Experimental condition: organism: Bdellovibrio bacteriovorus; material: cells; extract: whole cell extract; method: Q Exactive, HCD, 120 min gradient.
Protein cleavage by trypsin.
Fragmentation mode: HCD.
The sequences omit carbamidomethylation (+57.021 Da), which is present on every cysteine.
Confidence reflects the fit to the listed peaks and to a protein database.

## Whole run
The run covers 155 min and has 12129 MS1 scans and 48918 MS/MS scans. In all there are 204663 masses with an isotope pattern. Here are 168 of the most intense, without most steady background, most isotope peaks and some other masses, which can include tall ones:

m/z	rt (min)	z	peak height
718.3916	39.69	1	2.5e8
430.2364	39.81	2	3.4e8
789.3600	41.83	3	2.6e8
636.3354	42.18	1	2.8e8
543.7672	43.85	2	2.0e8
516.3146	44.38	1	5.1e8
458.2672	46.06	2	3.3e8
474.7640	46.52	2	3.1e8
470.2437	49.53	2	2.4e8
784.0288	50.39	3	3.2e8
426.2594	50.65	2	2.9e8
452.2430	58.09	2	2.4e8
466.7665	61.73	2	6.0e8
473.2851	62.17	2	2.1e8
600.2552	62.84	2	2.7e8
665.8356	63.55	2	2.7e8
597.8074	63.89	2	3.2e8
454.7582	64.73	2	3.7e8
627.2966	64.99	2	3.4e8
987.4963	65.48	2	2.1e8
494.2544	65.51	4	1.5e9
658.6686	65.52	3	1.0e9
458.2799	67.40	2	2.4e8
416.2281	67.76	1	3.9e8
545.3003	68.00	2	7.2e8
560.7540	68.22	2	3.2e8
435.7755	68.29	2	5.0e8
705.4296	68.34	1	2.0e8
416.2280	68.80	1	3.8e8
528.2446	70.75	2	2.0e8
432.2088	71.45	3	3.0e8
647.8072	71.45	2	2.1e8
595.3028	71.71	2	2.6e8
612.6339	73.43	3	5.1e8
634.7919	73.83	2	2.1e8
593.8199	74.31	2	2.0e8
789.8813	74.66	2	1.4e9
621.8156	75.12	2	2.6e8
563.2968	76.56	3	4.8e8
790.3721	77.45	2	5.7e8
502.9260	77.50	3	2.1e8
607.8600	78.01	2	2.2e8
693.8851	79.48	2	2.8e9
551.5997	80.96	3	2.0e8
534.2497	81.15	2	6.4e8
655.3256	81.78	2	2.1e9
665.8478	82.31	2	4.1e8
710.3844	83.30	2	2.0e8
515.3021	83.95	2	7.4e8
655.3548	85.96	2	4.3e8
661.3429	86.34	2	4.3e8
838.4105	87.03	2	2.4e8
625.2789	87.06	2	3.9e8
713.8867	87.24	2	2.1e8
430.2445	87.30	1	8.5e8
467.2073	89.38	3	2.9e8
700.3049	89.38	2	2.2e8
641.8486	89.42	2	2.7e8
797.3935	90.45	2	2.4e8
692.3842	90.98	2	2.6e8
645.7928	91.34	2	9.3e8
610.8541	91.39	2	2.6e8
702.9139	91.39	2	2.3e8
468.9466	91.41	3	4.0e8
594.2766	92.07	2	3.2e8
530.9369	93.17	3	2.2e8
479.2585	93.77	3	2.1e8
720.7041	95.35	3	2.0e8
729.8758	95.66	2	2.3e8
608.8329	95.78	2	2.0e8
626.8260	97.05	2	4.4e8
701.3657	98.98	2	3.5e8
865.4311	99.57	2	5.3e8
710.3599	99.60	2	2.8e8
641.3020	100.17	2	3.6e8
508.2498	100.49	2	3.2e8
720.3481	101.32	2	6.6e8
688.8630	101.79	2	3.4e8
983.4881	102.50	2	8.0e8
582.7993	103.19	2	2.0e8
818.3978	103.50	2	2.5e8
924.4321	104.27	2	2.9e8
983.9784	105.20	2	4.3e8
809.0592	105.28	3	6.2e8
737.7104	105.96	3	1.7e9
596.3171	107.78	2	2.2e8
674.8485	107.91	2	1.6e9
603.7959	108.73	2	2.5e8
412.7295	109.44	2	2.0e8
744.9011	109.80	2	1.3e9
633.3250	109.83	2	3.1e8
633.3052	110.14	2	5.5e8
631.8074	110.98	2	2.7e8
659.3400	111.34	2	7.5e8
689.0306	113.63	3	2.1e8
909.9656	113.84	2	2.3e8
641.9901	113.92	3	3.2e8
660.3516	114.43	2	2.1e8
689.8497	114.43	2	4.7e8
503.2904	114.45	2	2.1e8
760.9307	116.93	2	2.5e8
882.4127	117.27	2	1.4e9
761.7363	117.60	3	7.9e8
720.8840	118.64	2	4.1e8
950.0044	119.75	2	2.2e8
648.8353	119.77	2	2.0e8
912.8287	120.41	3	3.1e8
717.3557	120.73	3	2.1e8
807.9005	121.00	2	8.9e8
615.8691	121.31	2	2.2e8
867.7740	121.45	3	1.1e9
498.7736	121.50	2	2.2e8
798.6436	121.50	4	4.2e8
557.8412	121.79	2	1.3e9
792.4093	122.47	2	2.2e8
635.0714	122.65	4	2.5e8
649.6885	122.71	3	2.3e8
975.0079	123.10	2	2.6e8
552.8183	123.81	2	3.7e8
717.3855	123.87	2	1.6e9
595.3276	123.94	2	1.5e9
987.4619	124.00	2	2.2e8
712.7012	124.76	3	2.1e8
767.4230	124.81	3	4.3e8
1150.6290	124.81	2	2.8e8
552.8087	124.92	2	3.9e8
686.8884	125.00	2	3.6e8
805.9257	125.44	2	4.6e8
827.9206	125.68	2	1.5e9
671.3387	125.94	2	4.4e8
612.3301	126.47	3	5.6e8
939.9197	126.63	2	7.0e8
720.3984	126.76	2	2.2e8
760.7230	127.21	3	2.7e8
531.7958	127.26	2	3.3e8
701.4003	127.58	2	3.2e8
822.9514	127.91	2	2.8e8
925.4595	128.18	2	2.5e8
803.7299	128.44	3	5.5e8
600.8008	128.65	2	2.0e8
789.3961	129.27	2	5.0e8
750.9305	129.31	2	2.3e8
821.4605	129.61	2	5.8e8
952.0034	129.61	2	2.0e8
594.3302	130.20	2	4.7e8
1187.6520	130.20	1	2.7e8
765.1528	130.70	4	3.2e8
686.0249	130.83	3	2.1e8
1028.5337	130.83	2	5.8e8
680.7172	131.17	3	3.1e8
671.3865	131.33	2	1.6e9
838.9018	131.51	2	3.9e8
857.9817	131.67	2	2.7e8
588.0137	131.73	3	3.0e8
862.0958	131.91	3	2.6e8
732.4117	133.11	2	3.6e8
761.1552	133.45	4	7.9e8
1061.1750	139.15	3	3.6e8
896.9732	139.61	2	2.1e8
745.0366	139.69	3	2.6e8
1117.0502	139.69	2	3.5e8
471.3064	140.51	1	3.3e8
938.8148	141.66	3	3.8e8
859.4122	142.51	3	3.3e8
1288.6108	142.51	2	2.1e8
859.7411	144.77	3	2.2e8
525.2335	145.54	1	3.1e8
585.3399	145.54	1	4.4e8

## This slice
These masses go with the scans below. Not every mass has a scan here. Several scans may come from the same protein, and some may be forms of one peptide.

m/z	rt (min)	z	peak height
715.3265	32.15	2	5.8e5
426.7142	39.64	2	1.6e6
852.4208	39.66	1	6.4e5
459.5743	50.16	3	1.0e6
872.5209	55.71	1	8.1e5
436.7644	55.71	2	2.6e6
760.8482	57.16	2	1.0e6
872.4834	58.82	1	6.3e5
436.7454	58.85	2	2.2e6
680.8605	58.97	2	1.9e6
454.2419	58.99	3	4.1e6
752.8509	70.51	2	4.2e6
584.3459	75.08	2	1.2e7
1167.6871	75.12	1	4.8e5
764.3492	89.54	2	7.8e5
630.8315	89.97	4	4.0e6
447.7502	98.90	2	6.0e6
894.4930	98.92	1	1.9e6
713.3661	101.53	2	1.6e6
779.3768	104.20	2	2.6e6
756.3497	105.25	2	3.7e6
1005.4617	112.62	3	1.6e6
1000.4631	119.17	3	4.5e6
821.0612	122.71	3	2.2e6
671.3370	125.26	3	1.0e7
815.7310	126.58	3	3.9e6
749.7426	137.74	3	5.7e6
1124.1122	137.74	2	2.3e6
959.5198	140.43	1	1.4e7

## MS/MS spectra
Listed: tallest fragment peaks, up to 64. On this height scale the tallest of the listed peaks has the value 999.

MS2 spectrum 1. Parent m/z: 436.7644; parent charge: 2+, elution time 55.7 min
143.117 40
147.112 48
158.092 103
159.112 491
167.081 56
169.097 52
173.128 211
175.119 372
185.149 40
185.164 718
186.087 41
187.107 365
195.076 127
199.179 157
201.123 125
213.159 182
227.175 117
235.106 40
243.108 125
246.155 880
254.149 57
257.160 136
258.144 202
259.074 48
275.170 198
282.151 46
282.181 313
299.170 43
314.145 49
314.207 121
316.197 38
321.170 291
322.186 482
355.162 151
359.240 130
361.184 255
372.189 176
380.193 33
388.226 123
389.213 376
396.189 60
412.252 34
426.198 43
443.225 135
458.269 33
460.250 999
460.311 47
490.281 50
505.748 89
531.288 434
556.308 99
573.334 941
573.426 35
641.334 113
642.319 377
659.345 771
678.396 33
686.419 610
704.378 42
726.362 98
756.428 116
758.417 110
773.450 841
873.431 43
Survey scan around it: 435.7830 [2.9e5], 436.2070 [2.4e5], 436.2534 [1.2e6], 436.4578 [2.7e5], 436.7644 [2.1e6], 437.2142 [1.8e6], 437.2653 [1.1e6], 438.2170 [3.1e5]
Peak identities:
147.11: y1 +K
275.17: y2 +Q
389.21: y3 +N
460.25: y4 +A
573.33: y5 +L
686.42: y6 +L
773.45: y7 +S
187.11: b2 +VS
257.16: y2-H2O
258.14: y2-NH3
372.19: y3-NH3
443.23: y4-NH3
556.31: y5-NH3
756.43: y7-NH3
169.10: b2-H2O
282.18: b3-H2O
159.11: a2
158.09: internal AN-CO
173.13: internal SL-CO
186.09: internal AN
199.18: internal LL-CO
201.12: internal SL
227.18: internal LL
243.11: internal NQ
299.17: internal LAN
314.15: internal ANQ
314.21: internal SLL
412.25: internal LLAN
Sequence: VSLLANQK [very strong]

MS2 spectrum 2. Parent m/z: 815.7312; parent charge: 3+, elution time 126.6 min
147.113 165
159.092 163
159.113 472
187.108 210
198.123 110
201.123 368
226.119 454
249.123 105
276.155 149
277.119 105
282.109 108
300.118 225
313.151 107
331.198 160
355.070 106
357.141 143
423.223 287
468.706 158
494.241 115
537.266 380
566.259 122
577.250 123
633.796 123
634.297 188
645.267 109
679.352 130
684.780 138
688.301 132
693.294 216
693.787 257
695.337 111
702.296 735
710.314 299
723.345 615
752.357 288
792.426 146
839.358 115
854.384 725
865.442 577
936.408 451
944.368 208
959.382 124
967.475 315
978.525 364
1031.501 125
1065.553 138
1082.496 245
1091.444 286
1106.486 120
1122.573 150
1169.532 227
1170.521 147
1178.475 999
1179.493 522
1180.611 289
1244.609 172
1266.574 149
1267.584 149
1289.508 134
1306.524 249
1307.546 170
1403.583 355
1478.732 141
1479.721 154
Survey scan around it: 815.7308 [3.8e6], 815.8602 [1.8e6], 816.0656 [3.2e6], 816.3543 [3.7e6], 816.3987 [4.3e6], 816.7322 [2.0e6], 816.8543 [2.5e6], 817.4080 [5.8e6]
Peak identities:
147.11: y1 +K
276.16: y2 +E
423.22: y3 +F
537.27: y4 +N
723.35: y5 +W
854.38: y6 +M
967.48: y7 +I
1082.50: y8 +D
1169.53: y9 +S
1266.57: y10 +P
633.80: y10^2
187.11: b2 +SV
695.34: b6
752.36: b7 +G
865.44: b8 +L
978.53: b9 +L
1065.55: b10 +S
1122.57: b11 +G
159.11: a2
282.11: internal PSD-H2O
300.12: internal PSD
357.14: internal GPSD
159.09: immonium W
634.30: y10^2 13C
1267.58: y10 13C
Sequence: SVLEEHGLLSGGPSDIMWNFEK [very strong]

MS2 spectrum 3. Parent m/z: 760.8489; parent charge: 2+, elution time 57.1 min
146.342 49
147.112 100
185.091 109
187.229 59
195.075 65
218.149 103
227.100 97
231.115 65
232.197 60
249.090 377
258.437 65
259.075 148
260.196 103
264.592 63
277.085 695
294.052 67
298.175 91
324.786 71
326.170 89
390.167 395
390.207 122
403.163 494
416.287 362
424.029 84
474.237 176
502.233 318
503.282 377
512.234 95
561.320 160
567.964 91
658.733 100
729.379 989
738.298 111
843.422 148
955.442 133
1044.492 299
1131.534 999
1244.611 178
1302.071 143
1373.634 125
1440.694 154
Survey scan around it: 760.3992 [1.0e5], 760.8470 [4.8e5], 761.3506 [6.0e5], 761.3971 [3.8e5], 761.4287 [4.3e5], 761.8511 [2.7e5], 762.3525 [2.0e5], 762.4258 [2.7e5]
Peak identities:
147.11: y1 +K
218.15: y2 +A
503.28: y5 +LGD
729.38: y7 +PE
843.42: y8 +N
1044.49: y10 +SN
1131.53: y11 +S
1244.61: y12 +I
1373.63: y13 +E
277.09: b2 +M[Oxidation]E
390.17: b3 +I
259.08: b2-H2O
326.17: b3-CH4SO
249.09: a2
227.10: internal PE
512.23: internal PELGD
Sequence: M[Oxidation]EISSNNPELGDAK [very strong]

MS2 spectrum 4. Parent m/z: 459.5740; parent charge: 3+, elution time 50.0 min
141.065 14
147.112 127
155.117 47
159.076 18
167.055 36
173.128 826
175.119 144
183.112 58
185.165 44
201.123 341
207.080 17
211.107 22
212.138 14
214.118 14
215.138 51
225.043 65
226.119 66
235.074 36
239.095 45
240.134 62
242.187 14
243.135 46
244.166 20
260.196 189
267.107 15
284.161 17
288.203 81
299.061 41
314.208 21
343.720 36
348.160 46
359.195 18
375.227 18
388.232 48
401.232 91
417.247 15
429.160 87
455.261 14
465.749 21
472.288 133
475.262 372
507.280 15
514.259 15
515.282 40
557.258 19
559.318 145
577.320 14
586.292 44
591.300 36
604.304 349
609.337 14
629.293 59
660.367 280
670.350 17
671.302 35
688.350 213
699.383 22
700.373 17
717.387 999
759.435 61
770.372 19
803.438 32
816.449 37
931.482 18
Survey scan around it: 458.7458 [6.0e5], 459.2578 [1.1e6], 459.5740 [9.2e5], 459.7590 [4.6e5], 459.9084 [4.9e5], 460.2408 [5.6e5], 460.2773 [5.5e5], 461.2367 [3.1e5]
Peak identities:
147.11: y1 +K
260.20: y2 +I
375.23: y3 +D
591.30: y5 +SE
688.35: y6 +P
816.45: y7 +K
465.75: y8^2 +N
515.28: y9^2 +V
235.07: b2 +M[Oxidation]S
348.16: b3 +L
242.19: y2-H2O
670.35: y6-H2O
284.16: b3-CH4SO
207.08: a2
Sequence: M[Oxidation]SLVNKPSEDIK [strong]

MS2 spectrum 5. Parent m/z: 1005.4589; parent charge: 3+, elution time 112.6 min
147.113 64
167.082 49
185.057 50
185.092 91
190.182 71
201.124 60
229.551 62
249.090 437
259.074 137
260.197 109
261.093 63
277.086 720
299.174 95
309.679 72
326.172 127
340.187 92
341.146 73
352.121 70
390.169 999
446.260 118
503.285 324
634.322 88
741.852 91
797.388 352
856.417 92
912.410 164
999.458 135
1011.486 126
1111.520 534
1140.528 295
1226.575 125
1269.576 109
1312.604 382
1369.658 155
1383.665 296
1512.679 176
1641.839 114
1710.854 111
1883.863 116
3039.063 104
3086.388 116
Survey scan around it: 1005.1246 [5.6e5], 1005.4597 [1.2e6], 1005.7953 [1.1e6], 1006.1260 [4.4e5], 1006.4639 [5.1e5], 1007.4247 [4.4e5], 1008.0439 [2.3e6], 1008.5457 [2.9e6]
Peak identities:
147.11: y1 +K
260.20: y2 +I
446.26: y4 +GE
503.29: y5 +G
634.32: y6 +M
797.39: y7 +Y
912.41: y8 +D
1011.49: y9 +V
1140.53: y10 +E
1710.85: y15
1111.52: y20^2
1312.60: y24^2
277.09: b2 +M[Oxidation]E
390.17: b3 +I
259.07: b2-H2O
326.17: b3-CH4SO
249.09: a2
999.46: parent-NH3^3
201.12: internal IS
340.19: internal PEL
341.15: internal NPE
Sequence: M[Oxidation]EISSNNPELGDAKEEIEVDYMGGEIK with an M+1 precursor [strong]

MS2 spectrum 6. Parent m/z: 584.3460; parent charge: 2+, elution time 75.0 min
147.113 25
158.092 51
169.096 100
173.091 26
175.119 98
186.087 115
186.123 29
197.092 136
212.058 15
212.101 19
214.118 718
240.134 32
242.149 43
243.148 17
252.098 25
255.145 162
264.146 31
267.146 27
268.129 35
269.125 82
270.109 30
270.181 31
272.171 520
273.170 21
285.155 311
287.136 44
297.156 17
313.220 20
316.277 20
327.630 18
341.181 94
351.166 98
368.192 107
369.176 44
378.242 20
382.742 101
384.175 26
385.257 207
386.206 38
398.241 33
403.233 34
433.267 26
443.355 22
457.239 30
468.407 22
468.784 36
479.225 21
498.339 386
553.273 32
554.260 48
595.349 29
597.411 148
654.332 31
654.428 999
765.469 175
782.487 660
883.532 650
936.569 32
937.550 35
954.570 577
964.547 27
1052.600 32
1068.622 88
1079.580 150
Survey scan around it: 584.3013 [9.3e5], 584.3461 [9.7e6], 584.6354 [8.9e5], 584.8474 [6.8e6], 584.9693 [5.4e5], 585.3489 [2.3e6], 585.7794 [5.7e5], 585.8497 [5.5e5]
Peak identities:
175.12: y1 +R
272.17: y2 +P
385.26: y3 +I
498.34: y4 +I
597.41: y5 +V
654.43: y6 +G
782.49: y7 +Q
883.53: y8 +T
954.57: y9 +A
1068.62: y10 +N
214.12: b2 +VN
285.16: b3 +A
386.21: b4 +T
158.09: y1-NH3
255.15: y2-NH3
765.47: y7-NH3
433.27: y8-H2O^2
936.57: y9-H2O
937.55: y9-NH3
468.78: y9-H2O^2
197.09: b2-NH3
267.15: b3-H2O
268.13: b3-NH3
368.19: b4-H2O
369.18: b4-NH3
553.27: b6-H2O
554.26: b6-NH3
186.12: a2
173.09: internal AT
186.09: internal NA
269.13: internal NAT-H2O
270.18: internal GVI
287.14: internal NAT
398.24: internal QGVI
Sequence: VNATQGVIIPR [very strong]

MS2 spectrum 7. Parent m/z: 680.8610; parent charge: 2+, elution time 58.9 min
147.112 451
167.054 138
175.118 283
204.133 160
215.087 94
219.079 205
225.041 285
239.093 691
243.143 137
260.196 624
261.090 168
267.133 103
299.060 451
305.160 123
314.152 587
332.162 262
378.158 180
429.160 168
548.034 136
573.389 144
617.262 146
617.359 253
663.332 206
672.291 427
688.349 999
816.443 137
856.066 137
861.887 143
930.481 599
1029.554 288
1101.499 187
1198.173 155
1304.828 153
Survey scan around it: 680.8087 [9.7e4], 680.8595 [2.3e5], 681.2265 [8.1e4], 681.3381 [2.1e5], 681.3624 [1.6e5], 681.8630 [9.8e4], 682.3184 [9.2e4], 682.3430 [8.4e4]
Compared with scan 4, this peptide measures about 15.99 Da lighter. Recurring here: scan 4's y1, y2, y6 and y7. Shifted by that mass: that scan's b2 to 219.08, b3 to 332.16.
Peak identities:
147.11: y1 +K
260.20: y2 +I
688.35: y6
816.44: y7 +K
930.48: y8 +N
1029.55: y9 +V
219.08: b2 +MS
332.16: b3 +L
314.15: b3-H2O
243.14: internal NK
429.16: internal PSED
Sequence: MSLVNKPSEDIK [very strong]

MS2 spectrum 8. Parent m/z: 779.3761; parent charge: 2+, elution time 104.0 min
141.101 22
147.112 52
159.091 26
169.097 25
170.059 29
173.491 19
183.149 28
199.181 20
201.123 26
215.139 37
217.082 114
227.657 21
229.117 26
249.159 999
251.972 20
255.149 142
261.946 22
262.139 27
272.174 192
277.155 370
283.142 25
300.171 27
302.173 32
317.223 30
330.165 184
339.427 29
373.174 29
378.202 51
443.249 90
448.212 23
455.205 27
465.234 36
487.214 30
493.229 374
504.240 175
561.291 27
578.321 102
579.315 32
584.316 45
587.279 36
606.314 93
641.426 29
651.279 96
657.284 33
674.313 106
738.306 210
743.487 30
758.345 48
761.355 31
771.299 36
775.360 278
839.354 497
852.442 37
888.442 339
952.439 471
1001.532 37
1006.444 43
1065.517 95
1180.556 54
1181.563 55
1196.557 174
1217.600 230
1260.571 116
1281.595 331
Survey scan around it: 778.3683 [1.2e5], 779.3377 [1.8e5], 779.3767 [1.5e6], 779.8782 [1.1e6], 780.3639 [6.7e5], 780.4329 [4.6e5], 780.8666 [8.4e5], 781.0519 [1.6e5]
Peak identities:
147.11: y1 +K
262.14: y2 +D
504.24: y4 +NQ
651.28: y5 +M[Oxidation]
738.31: y6 +S
839.35: y7 +T
952.44: y8 +L
1065.52: y9 +I
1180.56: y10 +D
1281.60: y11 +T
277.16: b2 +YI
378.20: b3 +T
493.23: b4 +D
606.31: b5 +I
373.17: y3-NH3
487.21: y4-NH3
587.28: y5-CH4SO
674.31: y6-CH4SO
775.36: y7-CH4SO
888.44: y8-CH4SO
1217.60: y11-CH4SO
249.16: a2
465.23: a4
578.32: a5
201.12: internal DI-CO
215.14: internal IT
217.08: internal TD
229.12: internal DI
302.17: internal LTS
330.17: internal ITD
443.25: internal ITDI
1181.56: y10 13C
Sequence: YITDILTSM[Oxidation]NQDK [very strong]

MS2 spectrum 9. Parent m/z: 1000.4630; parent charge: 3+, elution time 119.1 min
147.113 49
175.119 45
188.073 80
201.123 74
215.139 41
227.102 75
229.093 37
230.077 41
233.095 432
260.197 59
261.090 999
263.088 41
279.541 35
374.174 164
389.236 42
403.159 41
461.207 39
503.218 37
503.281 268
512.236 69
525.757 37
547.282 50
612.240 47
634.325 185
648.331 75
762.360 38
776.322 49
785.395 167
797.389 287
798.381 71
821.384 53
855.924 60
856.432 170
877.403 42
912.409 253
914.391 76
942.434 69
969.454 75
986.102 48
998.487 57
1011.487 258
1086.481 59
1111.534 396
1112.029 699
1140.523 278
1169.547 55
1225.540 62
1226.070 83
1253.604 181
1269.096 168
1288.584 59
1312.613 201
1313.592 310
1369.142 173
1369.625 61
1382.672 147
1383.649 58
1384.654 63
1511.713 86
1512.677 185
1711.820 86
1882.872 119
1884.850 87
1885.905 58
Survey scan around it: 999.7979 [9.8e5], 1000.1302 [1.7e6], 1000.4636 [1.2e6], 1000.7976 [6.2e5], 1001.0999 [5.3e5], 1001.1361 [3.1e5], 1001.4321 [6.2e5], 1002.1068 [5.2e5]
Peak identities:
147.11: y1 +K
260.20: y2 +I
389.24: y3 +E
503.28: y5 +GG
634.33: y6 +M
797.39: y7 +Y
912.41: y8 +D
1011.49: y9 +V
1140.52: y10 +E
1253.60: y11 +I
1382.67: y12 +E
1511.71: y13 +E
855.92: y15^2 +AK
1882.87: y17 +GD
998.49: y18^2 +L
1111.53: y20^2 +PE
1269.10: y23^2 +SNN
1312.61: y24^2 +S
1369.14: y25^2 +I
261.09: b2 +ME
374.17: b3 +I
461.21: b4 +S
776.32: b7 +SNN
233.10: a2
201.12: internal IS
227.10: internal PE
229.09: internal NN
403.16: internal SSNN
512.24: internal PELGD
856.43: y15^2 13C
1112.03: y20^2 13C
Sequence: MEISSNNPELGDAKEEIEVDYMGGEIK with an M+2 precursor [very strong]

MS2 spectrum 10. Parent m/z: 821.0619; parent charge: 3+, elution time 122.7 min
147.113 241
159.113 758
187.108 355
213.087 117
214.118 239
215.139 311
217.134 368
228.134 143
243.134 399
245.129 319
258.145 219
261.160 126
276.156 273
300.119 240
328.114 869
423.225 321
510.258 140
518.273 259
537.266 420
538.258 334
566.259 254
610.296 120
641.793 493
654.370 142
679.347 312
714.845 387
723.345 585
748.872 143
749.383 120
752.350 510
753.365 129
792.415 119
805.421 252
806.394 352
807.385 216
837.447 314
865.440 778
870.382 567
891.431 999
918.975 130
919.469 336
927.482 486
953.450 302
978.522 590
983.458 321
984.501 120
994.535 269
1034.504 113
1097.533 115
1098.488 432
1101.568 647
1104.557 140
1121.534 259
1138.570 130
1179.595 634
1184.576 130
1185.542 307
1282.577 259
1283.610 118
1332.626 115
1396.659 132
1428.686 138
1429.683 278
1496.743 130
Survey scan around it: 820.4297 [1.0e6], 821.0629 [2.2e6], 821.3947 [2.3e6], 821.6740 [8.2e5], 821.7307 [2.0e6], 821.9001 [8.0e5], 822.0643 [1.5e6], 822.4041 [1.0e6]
Compared with scan 2, this peptide measures about 15.99 Da heavier. Shared peaks include that scan's b7, b8, b9, y1, y2, y3, y4 and y5. Shifted by that mass: that scan's y6 to 870.38, y7 to 983.46, y8 to 1098.49, y9 to 1185.54, y10 to 1282.58.
Peak identities:
147.11: y1 +K
276.16: y2 +E
423.23: y3 +F
537.27: y4 +N
723.35: y5 +W
870.38: y6 +M[Oxidation]
983.46: y7 +I
1098.49: y8 +D
1185.54: y9 +S
1282.58: y10 +P
641.79: y10^2
187.11: b2 +SV
752.35: b7
865.44: b8 +L
978.52: b9 +L
1179.60: b12 +SGG
258.15: y2-H2O
919.47: y7-CH4SO
1332.63: y12-CH4SO
1104.56: b11-H2O
159.11: a2
837.45: a8
215.14: internal LE-CO
243.13: internal LE
300.12: internal PSD
Sequence: SVLEEHGLLSGGPSDIM[Oxidation]WNFEK [very strong]

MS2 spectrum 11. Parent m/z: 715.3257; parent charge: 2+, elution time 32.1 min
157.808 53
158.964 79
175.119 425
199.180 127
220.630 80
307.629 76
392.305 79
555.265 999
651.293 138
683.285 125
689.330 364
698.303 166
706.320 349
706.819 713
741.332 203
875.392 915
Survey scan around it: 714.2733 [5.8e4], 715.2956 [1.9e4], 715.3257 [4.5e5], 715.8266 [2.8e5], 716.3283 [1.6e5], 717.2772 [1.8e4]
Peak identities: none
Sequence: no peptide assigned

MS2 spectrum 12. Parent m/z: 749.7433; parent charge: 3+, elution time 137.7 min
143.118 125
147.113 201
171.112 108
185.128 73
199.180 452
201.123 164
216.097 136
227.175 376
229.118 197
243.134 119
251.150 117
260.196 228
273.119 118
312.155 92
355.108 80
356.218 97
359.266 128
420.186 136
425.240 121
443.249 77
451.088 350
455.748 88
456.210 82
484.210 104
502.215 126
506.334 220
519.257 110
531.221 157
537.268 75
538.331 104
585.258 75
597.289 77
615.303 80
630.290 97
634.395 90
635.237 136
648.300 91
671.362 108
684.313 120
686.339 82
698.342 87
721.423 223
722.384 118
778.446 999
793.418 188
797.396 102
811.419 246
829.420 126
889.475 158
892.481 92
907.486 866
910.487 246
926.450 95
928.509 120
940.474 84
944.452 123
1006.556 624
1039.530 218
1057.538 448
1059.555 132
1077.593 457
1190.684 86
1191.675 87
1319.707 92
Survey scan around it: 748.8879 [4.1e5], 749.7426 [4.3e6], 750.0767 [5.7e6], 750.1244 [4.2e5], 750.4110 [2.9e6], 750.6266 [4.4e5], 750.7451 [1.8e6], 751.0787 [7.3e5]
Peak identities:
147.11: y1 +K
260.20: y2 +L
359.27: y3 +V
506.33: y4 +F
634.40: y5 +Q
721.42: y6 +S
778.45: y7 +G
907.49: y8 +E
1006.56: y9 +V
1077.59: y10 +A
1190.68: y11 +I
227.18: b2 +IL
356.22: b3 +E
443.25: b4 +S
671.36: b6 +ID
1057.54: b10
889.48: y8-H2O
425.24: b4-H2O
811.42: b8-H2O
910.49: b9-H2O
1039.53: b10-H2O
199.18: a2
143.12: internal AV-CO
171.11: internal AV
185.13: internal IA
201.12: internal SI
216.10: internal SQ
229.12: internal ID
243.13: internal LE
273.12: internal GSQ
420.19: internal GSQF
Sequence: ILESIDGTVEIAVEGSQFVLK [very strong]

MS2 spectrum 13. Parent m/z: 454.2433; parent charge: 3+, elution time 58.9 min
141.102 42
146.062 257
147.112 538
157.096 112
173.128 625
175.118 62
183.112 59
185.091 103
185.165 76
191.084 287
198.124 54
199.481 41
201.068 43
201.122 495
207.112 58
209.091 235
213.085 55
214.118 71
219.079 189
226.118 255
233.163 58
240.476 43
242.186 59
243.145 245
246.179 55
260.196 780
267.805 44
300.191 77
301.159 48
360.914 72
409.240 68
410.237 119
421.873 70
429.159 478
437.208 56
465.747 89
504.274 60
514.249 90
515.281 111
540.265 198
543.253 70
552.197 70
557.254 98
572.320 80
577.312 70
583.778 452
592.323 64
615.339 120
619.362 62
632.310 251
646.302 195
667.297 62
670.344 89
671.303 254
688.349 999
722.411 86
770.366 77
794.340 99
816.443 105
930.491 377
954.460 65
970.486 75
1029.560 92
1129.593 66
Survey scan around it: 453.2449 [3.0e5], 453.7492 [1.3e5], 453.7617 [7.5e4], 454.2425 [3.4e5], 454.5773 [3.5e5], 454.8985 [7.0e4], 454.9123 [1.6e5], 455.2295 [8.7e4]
Same neutral mass as scan 7, in a different charge state and at about the same time. Shared peaks include scan 7's b2, y1, y2, y6, y7, y8 and y9.
Peak identities:
147.11: y1 +K
260.20: y2 +I
688.35: y6
816.44: y7 +K
930.49: y8 +N
465.75: y8^2
1029.56: y9 +V
515.28: y9^2
615.34: y11^2 +SL
219.08: b2 +MS
242.19: y2-H2O
670.34: y6-H2O
201.07: b2-H2O
191.08: a2
300.19: internal SLV
429.16: internal PSED
Sequence: MSLVNKPSEDIK [very strong]

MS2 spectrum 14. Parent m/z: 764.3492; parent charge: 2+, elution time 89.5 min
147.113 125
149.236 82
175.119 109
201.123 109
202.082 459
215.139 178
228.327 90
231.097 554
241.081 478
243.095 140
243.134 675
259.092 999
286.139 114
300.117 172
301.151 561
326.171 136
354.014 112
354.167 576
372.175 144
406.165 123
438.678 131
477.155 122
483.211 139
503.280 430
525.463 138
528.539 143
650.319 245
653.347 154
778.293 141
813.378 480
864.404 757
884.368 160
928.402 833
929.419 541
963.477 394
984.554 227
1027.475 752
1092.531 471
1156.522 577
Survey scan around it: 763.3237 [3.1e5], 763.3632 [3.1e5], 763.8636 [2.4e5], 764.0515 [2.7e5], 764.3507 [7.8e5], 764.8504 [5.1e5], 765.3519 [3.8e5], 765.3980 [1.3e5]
Peak identities:
147.11: y1 +K
503.28: y5
650.32: y6 +M[Oxidation]
813.38: y7 +Y
928.40: y8 +D
1027.48: y9 +V
1156.52: y10 +E
259.09: b2 +EE
372.18: b3 +I
864.40: y8-CH4SO
963.48: y9-CH4SO
241.08: b2-H2O
354.17: b3-H2O
483.21: b4-H2O
231.10: a2
215.14: internal EI-CO
243.13: internal EI
Sequence: EEIEVDYM[Oxidation]GGEIK [very strong]

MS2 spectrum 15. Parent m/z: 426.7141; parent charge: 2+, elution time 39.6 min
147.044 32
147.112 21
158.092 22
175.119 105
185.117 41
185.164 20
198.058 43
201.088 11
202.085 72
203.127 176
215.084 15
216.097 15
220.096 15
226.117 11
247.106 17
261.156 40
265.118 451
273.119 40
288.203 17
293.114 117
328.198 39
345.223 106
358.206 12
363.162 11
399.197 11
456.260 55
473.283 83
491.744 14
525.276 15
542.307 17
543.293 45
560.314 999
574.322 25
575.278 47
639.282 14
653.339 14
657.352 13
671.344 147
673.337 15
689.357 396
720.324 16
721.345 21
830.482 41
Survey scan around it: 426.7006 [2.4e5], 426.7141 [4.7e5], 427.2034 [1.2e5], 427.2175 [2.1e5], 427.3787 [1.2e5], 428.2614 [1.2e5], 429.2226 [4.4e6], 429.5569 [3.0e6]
Peak identities:
175.12: y1 +R
288.20: y2 +L
345.22: y3 +G
473.28: y4 +Q
560.31: y5 +S
689.36: y6 +E
293.11: b2 +YE
158.09: y1-NH3
328.20: y3-NH3
456.26: y4-NH3
542.31: y5-H2O
543.29: y5-NH3
671.34: y6-H2O
265.12: a2
216.10: internal SQ
273.12: internal SQG
Sequence: YESQGLR [very strong]

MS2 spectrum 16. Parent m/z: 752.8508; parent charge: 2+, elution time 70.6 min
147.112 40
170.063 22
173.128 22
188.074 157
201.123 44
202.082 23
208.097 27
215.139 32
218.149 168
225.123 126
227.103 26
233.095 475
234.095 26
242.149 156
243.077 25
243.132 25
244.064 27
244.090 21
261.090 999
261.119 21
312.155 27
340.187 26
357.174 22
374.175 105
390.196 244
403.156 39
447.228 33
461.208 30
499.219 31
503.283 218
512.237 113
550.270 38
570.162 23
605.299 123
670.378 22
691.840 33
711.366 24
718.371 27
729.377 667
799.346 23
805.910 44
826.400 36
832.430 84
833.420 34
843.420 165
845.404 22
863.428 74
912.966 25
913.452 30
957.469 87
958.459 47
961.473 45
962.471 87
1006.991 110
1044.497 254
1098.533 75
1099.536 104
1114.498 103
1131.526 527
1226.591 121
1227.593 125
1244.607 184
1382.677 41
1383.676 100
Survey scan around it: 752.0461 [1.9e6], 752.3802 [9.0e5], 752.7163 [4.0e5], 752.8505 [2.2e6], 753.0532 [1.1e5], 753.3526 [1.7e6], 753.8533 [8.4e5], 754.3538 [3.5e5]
Relative to scan 3, this peptide measures about 16.00 Da lighter. Recurring here: scan 3's y1, y2, y5, y7, y8, y10, y11 and y12. Moved by the same mass: that scan's b2 to 261.09, b3 to 374.18.
Peak identities:
147.11: y1 +K
218.15: y2 +A
390.20: y4 +GD
503.28: y5 +L
729.38: y7 +PE
843.42: y8 +N
957.47: y9 +N
1044.50: y10 +S
1131.53: y11 +S
1244.61: y12 +I
261.09: b2 +ME
374.18: b3 +I
461.21: b4 +S
201.12: y2-NH3
711.37: y7-H2O
826.40: y8-NH3
1114.50: y11-NH3
1226.59: y12-H2O
1227.59: y12-NH3
243.08: b2-H2O
233.10: a2
202.08: internal SN
215.14: internal EI-CO
225.12: internal EI-H2O
227.10: internal PE
243.13: internal EI
244.09: internal GDA
340.19: internal PEL
357.17: internal LGDA
403.16: internal SSNN
512.24: internal PELGD
Sequence: MEISSNNPELGDAK [very strong]
Likely interfering peptide: LQSTVDNLGVQHENISAANSR, charge 3, m/z 751.71; its peaks: b2 242.15, y4 447.23, y6 605.30, y8 832.43, y9 961.47, y10 1098.53, y13 1382.68

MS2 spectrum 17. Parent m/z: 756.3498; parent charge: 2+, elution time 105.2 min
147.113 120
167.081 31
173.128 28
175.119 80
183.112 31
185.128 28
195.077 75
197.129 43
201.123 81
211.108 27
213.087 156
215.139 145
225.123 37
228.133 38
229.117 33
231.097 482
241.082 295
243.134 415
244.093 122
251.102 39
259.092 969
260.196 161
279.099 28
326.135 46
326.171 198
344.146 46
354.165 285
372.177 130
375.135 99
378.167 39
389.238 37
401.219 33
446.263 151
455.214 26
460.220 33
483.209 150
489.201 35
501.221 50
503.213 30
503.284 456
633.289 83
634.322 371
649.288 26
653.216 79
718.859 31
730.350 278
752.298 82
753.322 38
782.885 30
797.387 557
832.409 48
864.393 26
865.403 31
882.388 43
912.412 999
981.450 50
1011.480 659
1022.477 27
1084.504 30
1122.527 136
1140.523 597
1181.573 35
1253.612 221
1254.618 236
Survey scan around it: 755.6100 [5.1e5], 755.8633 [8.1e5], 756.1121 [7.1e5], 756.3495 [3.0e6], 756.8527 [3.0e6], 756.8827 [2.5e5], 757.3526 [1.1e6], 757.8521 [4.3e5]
Compared with scan 14, this peptide measures about 16.00 Da lighter. The peaks in common include that scan's b2, b3, y1 and y5. Moved by the same mass: scan 14's y6 to 634.32, y7 to 797.39, y8 to 912.41, y9 to 1011.48, y10 to 1140.52.
Peak identities:
147.11: y1 +K
260.20: y2 +I
389.24: y3 +E
446.26: y4 +G
503.28: y5 +G
634.32: y6 +M
797.39: y7 +Y
912.41: y8 +D
1011.48: y9 +V
1140.52: y10 +E
1253.61: y11 +I
259.09: b2 +EE
372.18: b3 +I
501.22: b4 +E
241.08: b2-H2O
354.17: b3-H2O
483.21: b4-H2O
231.10: a2
201.12: internal EV-CO
211.11: internal EV-H2O
215.14: internal EI-CO
225.12: internal EI-H2O
229.12: internal EV
243.13: internal EI
244.09: internal GGE
251.10: internal DY-CO
279.10: internal DY
326.14: internal EVD-H2O
344.15: internal EVD
375.14: internal MGGE
378.17: internal VDY
1254.62: y11 13C
Sequence: EEIEVDYMGGEIK [very strong]

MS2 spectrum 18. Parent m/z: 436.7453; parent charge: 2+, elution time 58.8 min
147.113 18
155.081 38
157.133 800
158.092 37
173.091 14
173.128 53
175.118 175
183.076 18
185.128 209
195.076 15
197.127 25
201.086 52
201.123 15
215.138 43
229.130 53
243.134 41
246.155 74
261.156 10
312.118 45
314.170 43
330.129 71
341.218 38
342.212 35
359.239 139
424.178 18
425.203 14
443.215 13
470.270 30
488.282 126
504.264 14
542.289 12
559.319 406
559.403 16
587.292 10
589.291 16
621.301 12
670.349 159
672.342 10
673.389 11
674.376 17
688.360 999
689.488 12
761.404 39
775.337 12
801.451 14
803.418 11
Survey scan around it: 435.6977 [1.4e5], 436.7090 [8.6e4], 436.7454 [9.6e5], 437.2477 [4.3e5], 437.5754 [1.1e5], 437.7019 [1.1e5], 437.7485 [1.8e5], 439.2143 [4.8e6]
Peak identities:
175.12: y1 +R
246.16: y2 +A
359.24: y3 +L
488.28: y4 +E
559.32: y5 +A
688.36: y6 +E
801.45: y7 +I
185.13: b2 +AI
314.17: b3 +E
158.09: y1-NH3
229.13: y2-NH3
342.21: y3-NH3
470.27: y4-H2O
542.29: y5-NH3
670.35: y6-H2O
157.13: a2
173.09: internal EA-CO
183.08: internal EA-H2O
201.09: internal EA
215.14: internal IE-CO
243.13: internal IE
312.12: internal EAE-H2O
330.13: internal EAE
443.22: internal IEAE
Sequence: AIEAELAR [very strong]

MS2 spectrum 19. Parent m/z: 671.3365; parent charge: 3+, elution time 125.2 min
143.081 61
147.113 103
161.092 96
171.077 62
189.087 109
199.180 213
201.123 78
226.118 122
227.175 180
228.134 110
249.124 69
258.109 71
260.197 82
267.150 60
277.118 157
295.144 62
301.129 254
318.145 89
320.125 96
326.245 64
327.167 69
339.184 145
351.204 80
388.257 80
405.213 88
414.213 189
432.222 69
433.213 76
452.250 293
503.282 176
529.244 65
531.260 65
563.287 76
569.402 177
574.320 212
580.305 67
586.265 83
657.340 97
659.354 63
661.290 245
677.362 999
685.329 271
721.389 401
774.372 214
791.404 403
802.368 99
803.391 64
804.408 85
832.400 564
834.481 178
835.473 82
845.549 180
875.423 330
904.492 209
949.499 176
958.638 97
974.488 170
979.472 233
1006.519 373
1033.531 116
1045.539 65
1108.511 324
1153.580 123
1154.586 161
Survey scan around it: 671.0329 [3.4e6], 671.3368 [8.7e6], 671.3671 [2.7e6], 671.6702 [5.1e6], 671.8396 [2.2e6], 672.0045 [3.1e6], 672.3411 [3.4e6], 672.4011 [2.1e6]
Peak identities:
147.11: y1 +K
351.20: y3 +GF
452.25: y4 +T
580.31: y5 +Q
677.36: y6 +P
339.18: y6^2
791.40: y7 +N
904.49: y8 +L
1033.53: y9 +E
301.13: b2 +YH
414.21: b3 +L
529.24: b4 +N[Deamidated]
586.27: b5 +G
685.33: b6 +V
832.40: b7 +F
979.47: b8 +F
1108.51: b9 +E
563.29: y5-NH3
659.35: y6-H2O
774.37: y7-NH3
657.34: a6
804.41: a7
226.12: internal PQ
228.13: internal LN
249.12: internal FE-CO
267.15: internal FF-CO
277.12: internal FE
295.14: internal FF
327.17: internal PQT
Sequence: YHLN[Deamidated]GVFFELNPQTGFK [very strong]

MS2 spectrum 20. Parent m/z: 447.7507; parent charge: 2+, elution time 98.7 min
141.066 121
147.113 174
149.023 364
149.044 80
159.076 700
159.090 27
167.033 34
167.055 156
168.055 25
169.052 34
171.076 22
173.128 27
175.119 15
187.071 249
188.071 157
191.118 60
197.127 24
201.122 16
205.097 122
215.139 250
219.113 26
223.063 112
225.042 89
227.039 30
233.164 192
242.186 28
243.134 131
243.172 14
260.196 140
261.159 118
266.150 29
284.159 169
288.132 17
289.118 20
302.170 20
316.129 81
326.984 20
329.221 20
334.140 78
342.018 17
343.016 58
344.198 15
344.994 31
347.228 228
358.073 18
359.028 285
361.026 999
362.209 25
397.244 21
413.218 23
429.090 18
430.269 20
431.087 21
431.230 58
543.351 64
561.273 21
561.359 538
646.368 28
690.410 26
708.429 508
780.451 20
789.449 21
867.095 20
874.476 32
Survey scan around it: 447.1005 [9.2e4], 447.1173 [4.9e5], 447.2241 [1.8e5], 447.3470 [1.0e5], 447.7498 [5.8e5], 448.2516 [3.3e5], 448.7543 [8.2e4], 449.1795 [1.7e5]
Peak identities:
147.11: y1 +K
260.20: y2 +L
347.23: y3 +S
561.36: y5 +LT
708.43: y6 +F
187.07: b2 +DA
334.14: b3 +F
242.19: y2-H2O
243.17: y2-NH3
329.22: y3-H2O
430.27: y4-H2O
543.35: y5-H2O
316.13: b3-H2O
159.08: a2
284.16: internal LTS-H2O
302.17: internal LTS
344.20: internal FLT-H2O
362.21: internal FLT
Sequence: DAFLTSLK [very strong]

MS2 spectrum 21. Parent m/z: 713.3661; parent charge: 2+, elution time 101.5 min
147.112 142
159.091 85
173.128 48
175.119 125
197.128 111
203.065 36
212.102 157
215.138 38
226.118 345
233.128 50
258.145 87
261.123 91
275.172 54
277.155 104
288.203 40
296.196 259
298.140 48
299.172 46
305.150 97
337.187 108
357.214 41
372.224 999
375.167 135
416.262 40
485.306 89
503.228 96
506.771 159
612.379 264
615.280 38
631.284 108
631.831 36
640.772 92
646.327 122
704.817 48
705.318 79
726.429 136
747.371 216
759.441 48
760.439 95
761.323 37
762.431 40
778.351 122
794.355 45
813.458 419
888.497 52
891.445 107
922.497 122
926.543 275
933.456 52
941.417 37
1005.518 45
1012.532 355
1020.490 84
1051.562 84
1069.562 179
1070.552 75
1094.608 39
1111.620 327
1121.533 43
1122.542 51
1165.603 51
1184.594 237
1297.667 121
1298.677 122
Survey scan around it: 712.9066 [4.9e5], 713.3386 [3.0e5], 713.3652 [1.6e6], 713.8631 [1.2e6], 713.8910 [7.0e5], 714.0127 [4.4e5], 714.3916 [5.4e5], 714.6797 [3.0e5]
Peak identities:
147.11: y1 +K
275.17: y2 +Q
372.22: y3 +P
485.31: y4 +I
760.44: y6 +QF
888.50: y7 +Q
1051.56: y8 +Y
1165.60: y9 +N
631.83: y10^2 +P
261.12: b2 +YP
375.17: b3 +N
794.36: b6 +YQQ
941.42: b7 +F
258.15: y2-NH3
233.13: a2
503.23: internal PNYQ
631.28: internal PNYQQ
778.35: internal PNYQQF
Sequence: YPNYQQFIPQK [strong]

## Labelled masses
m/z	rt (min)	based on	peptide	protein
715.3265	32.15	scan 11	unassigned	-
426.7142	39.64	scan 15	YESQGLR	btuE
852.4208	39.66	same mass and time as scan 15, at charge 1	YESQGLR	btuE
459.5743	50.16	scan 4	M[Oxidation]SLVNKPSEDIK	dnaN
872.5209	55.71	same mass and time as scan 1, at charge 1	VSLLANQK	dnaN
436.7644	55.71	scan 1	VSLLANQK	dnaN
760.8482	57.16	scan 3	M[Oxidation]EISSNNPELGDAK	dnaN
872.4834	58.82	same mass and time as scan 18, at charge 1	AIEAELAR	btuE
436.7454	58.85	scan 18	AIEAELAR	btuE
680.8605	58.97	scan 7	MSLVNKPSEDIK	dnaN
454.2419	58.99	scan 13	MSLVNKPSEDIK	dnaN
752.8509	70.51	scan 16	MEISSNNPELGDAK	dnaN
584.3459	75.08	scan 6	VNATQGVIIPR	dnaN
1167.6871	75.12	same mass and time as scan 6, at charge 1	VNATQGVIIPR	dnaN
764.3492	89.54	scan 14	EEIEVDYM[Oxidation]GGEIK	dnaN
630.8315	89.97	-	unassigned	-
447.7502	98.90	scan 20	DAFLTSLK	dnaN
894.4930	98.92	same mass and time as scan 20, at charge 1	DAFLTSLK	dnaN
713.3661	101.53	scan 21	YPNYQQFIPQK	dnaN
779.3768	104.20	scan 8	YITDILTSM[Oxidation]NQDK	dnaN
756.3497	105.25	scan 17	EEIEVDYMGGEIK	dnaN
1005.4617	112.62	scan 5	M[Oxidation]EISSNNPELGDAKEEIEVDYMGGEIK with an M+1 precursor	dnaN
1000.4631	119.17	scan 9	MEISSNNPELGDAKEEIEVDYMGGEIK with an M+2 precursor	dnaN
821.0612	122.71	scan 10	SVLEEHGLLSGGPSDIM[Oxidation]WNFEK	btuE
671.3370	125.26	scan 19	YHLN[Deamidated]GVFFELNPQTGFK	dnaN
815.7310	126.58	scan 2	SVLEEHGLLSGGPSDIMWNFEK	btuE
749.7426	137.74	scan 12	ILESIDGTVEIAVEGSQFVLK	dnaN
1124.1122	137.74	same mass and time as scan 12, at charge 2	ILESIDGTVEIAVEGSQFVLK	dnaN
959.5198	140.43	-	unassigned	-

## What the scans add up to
- Scans 1, 3, 4, 5, 6, 7, 8, 9, 12, 13, 14, 16, 17, 19, 20 and 21: 11 peptides of Beta sliding clamp (dnaN, Q6MRS0). These scans cover residues 152-168, 177-199, 208-228, 243-253, 263-270, 272-279, 292-318 and 325-337 of its 368 residues.
- Scans 2, 10, 15 and 18: 3 peptides of Glutathione peroxidase (btuE, Q6MQX6). These scans cover residues 52-58, 127-148 and 175-182 of its 182 residues.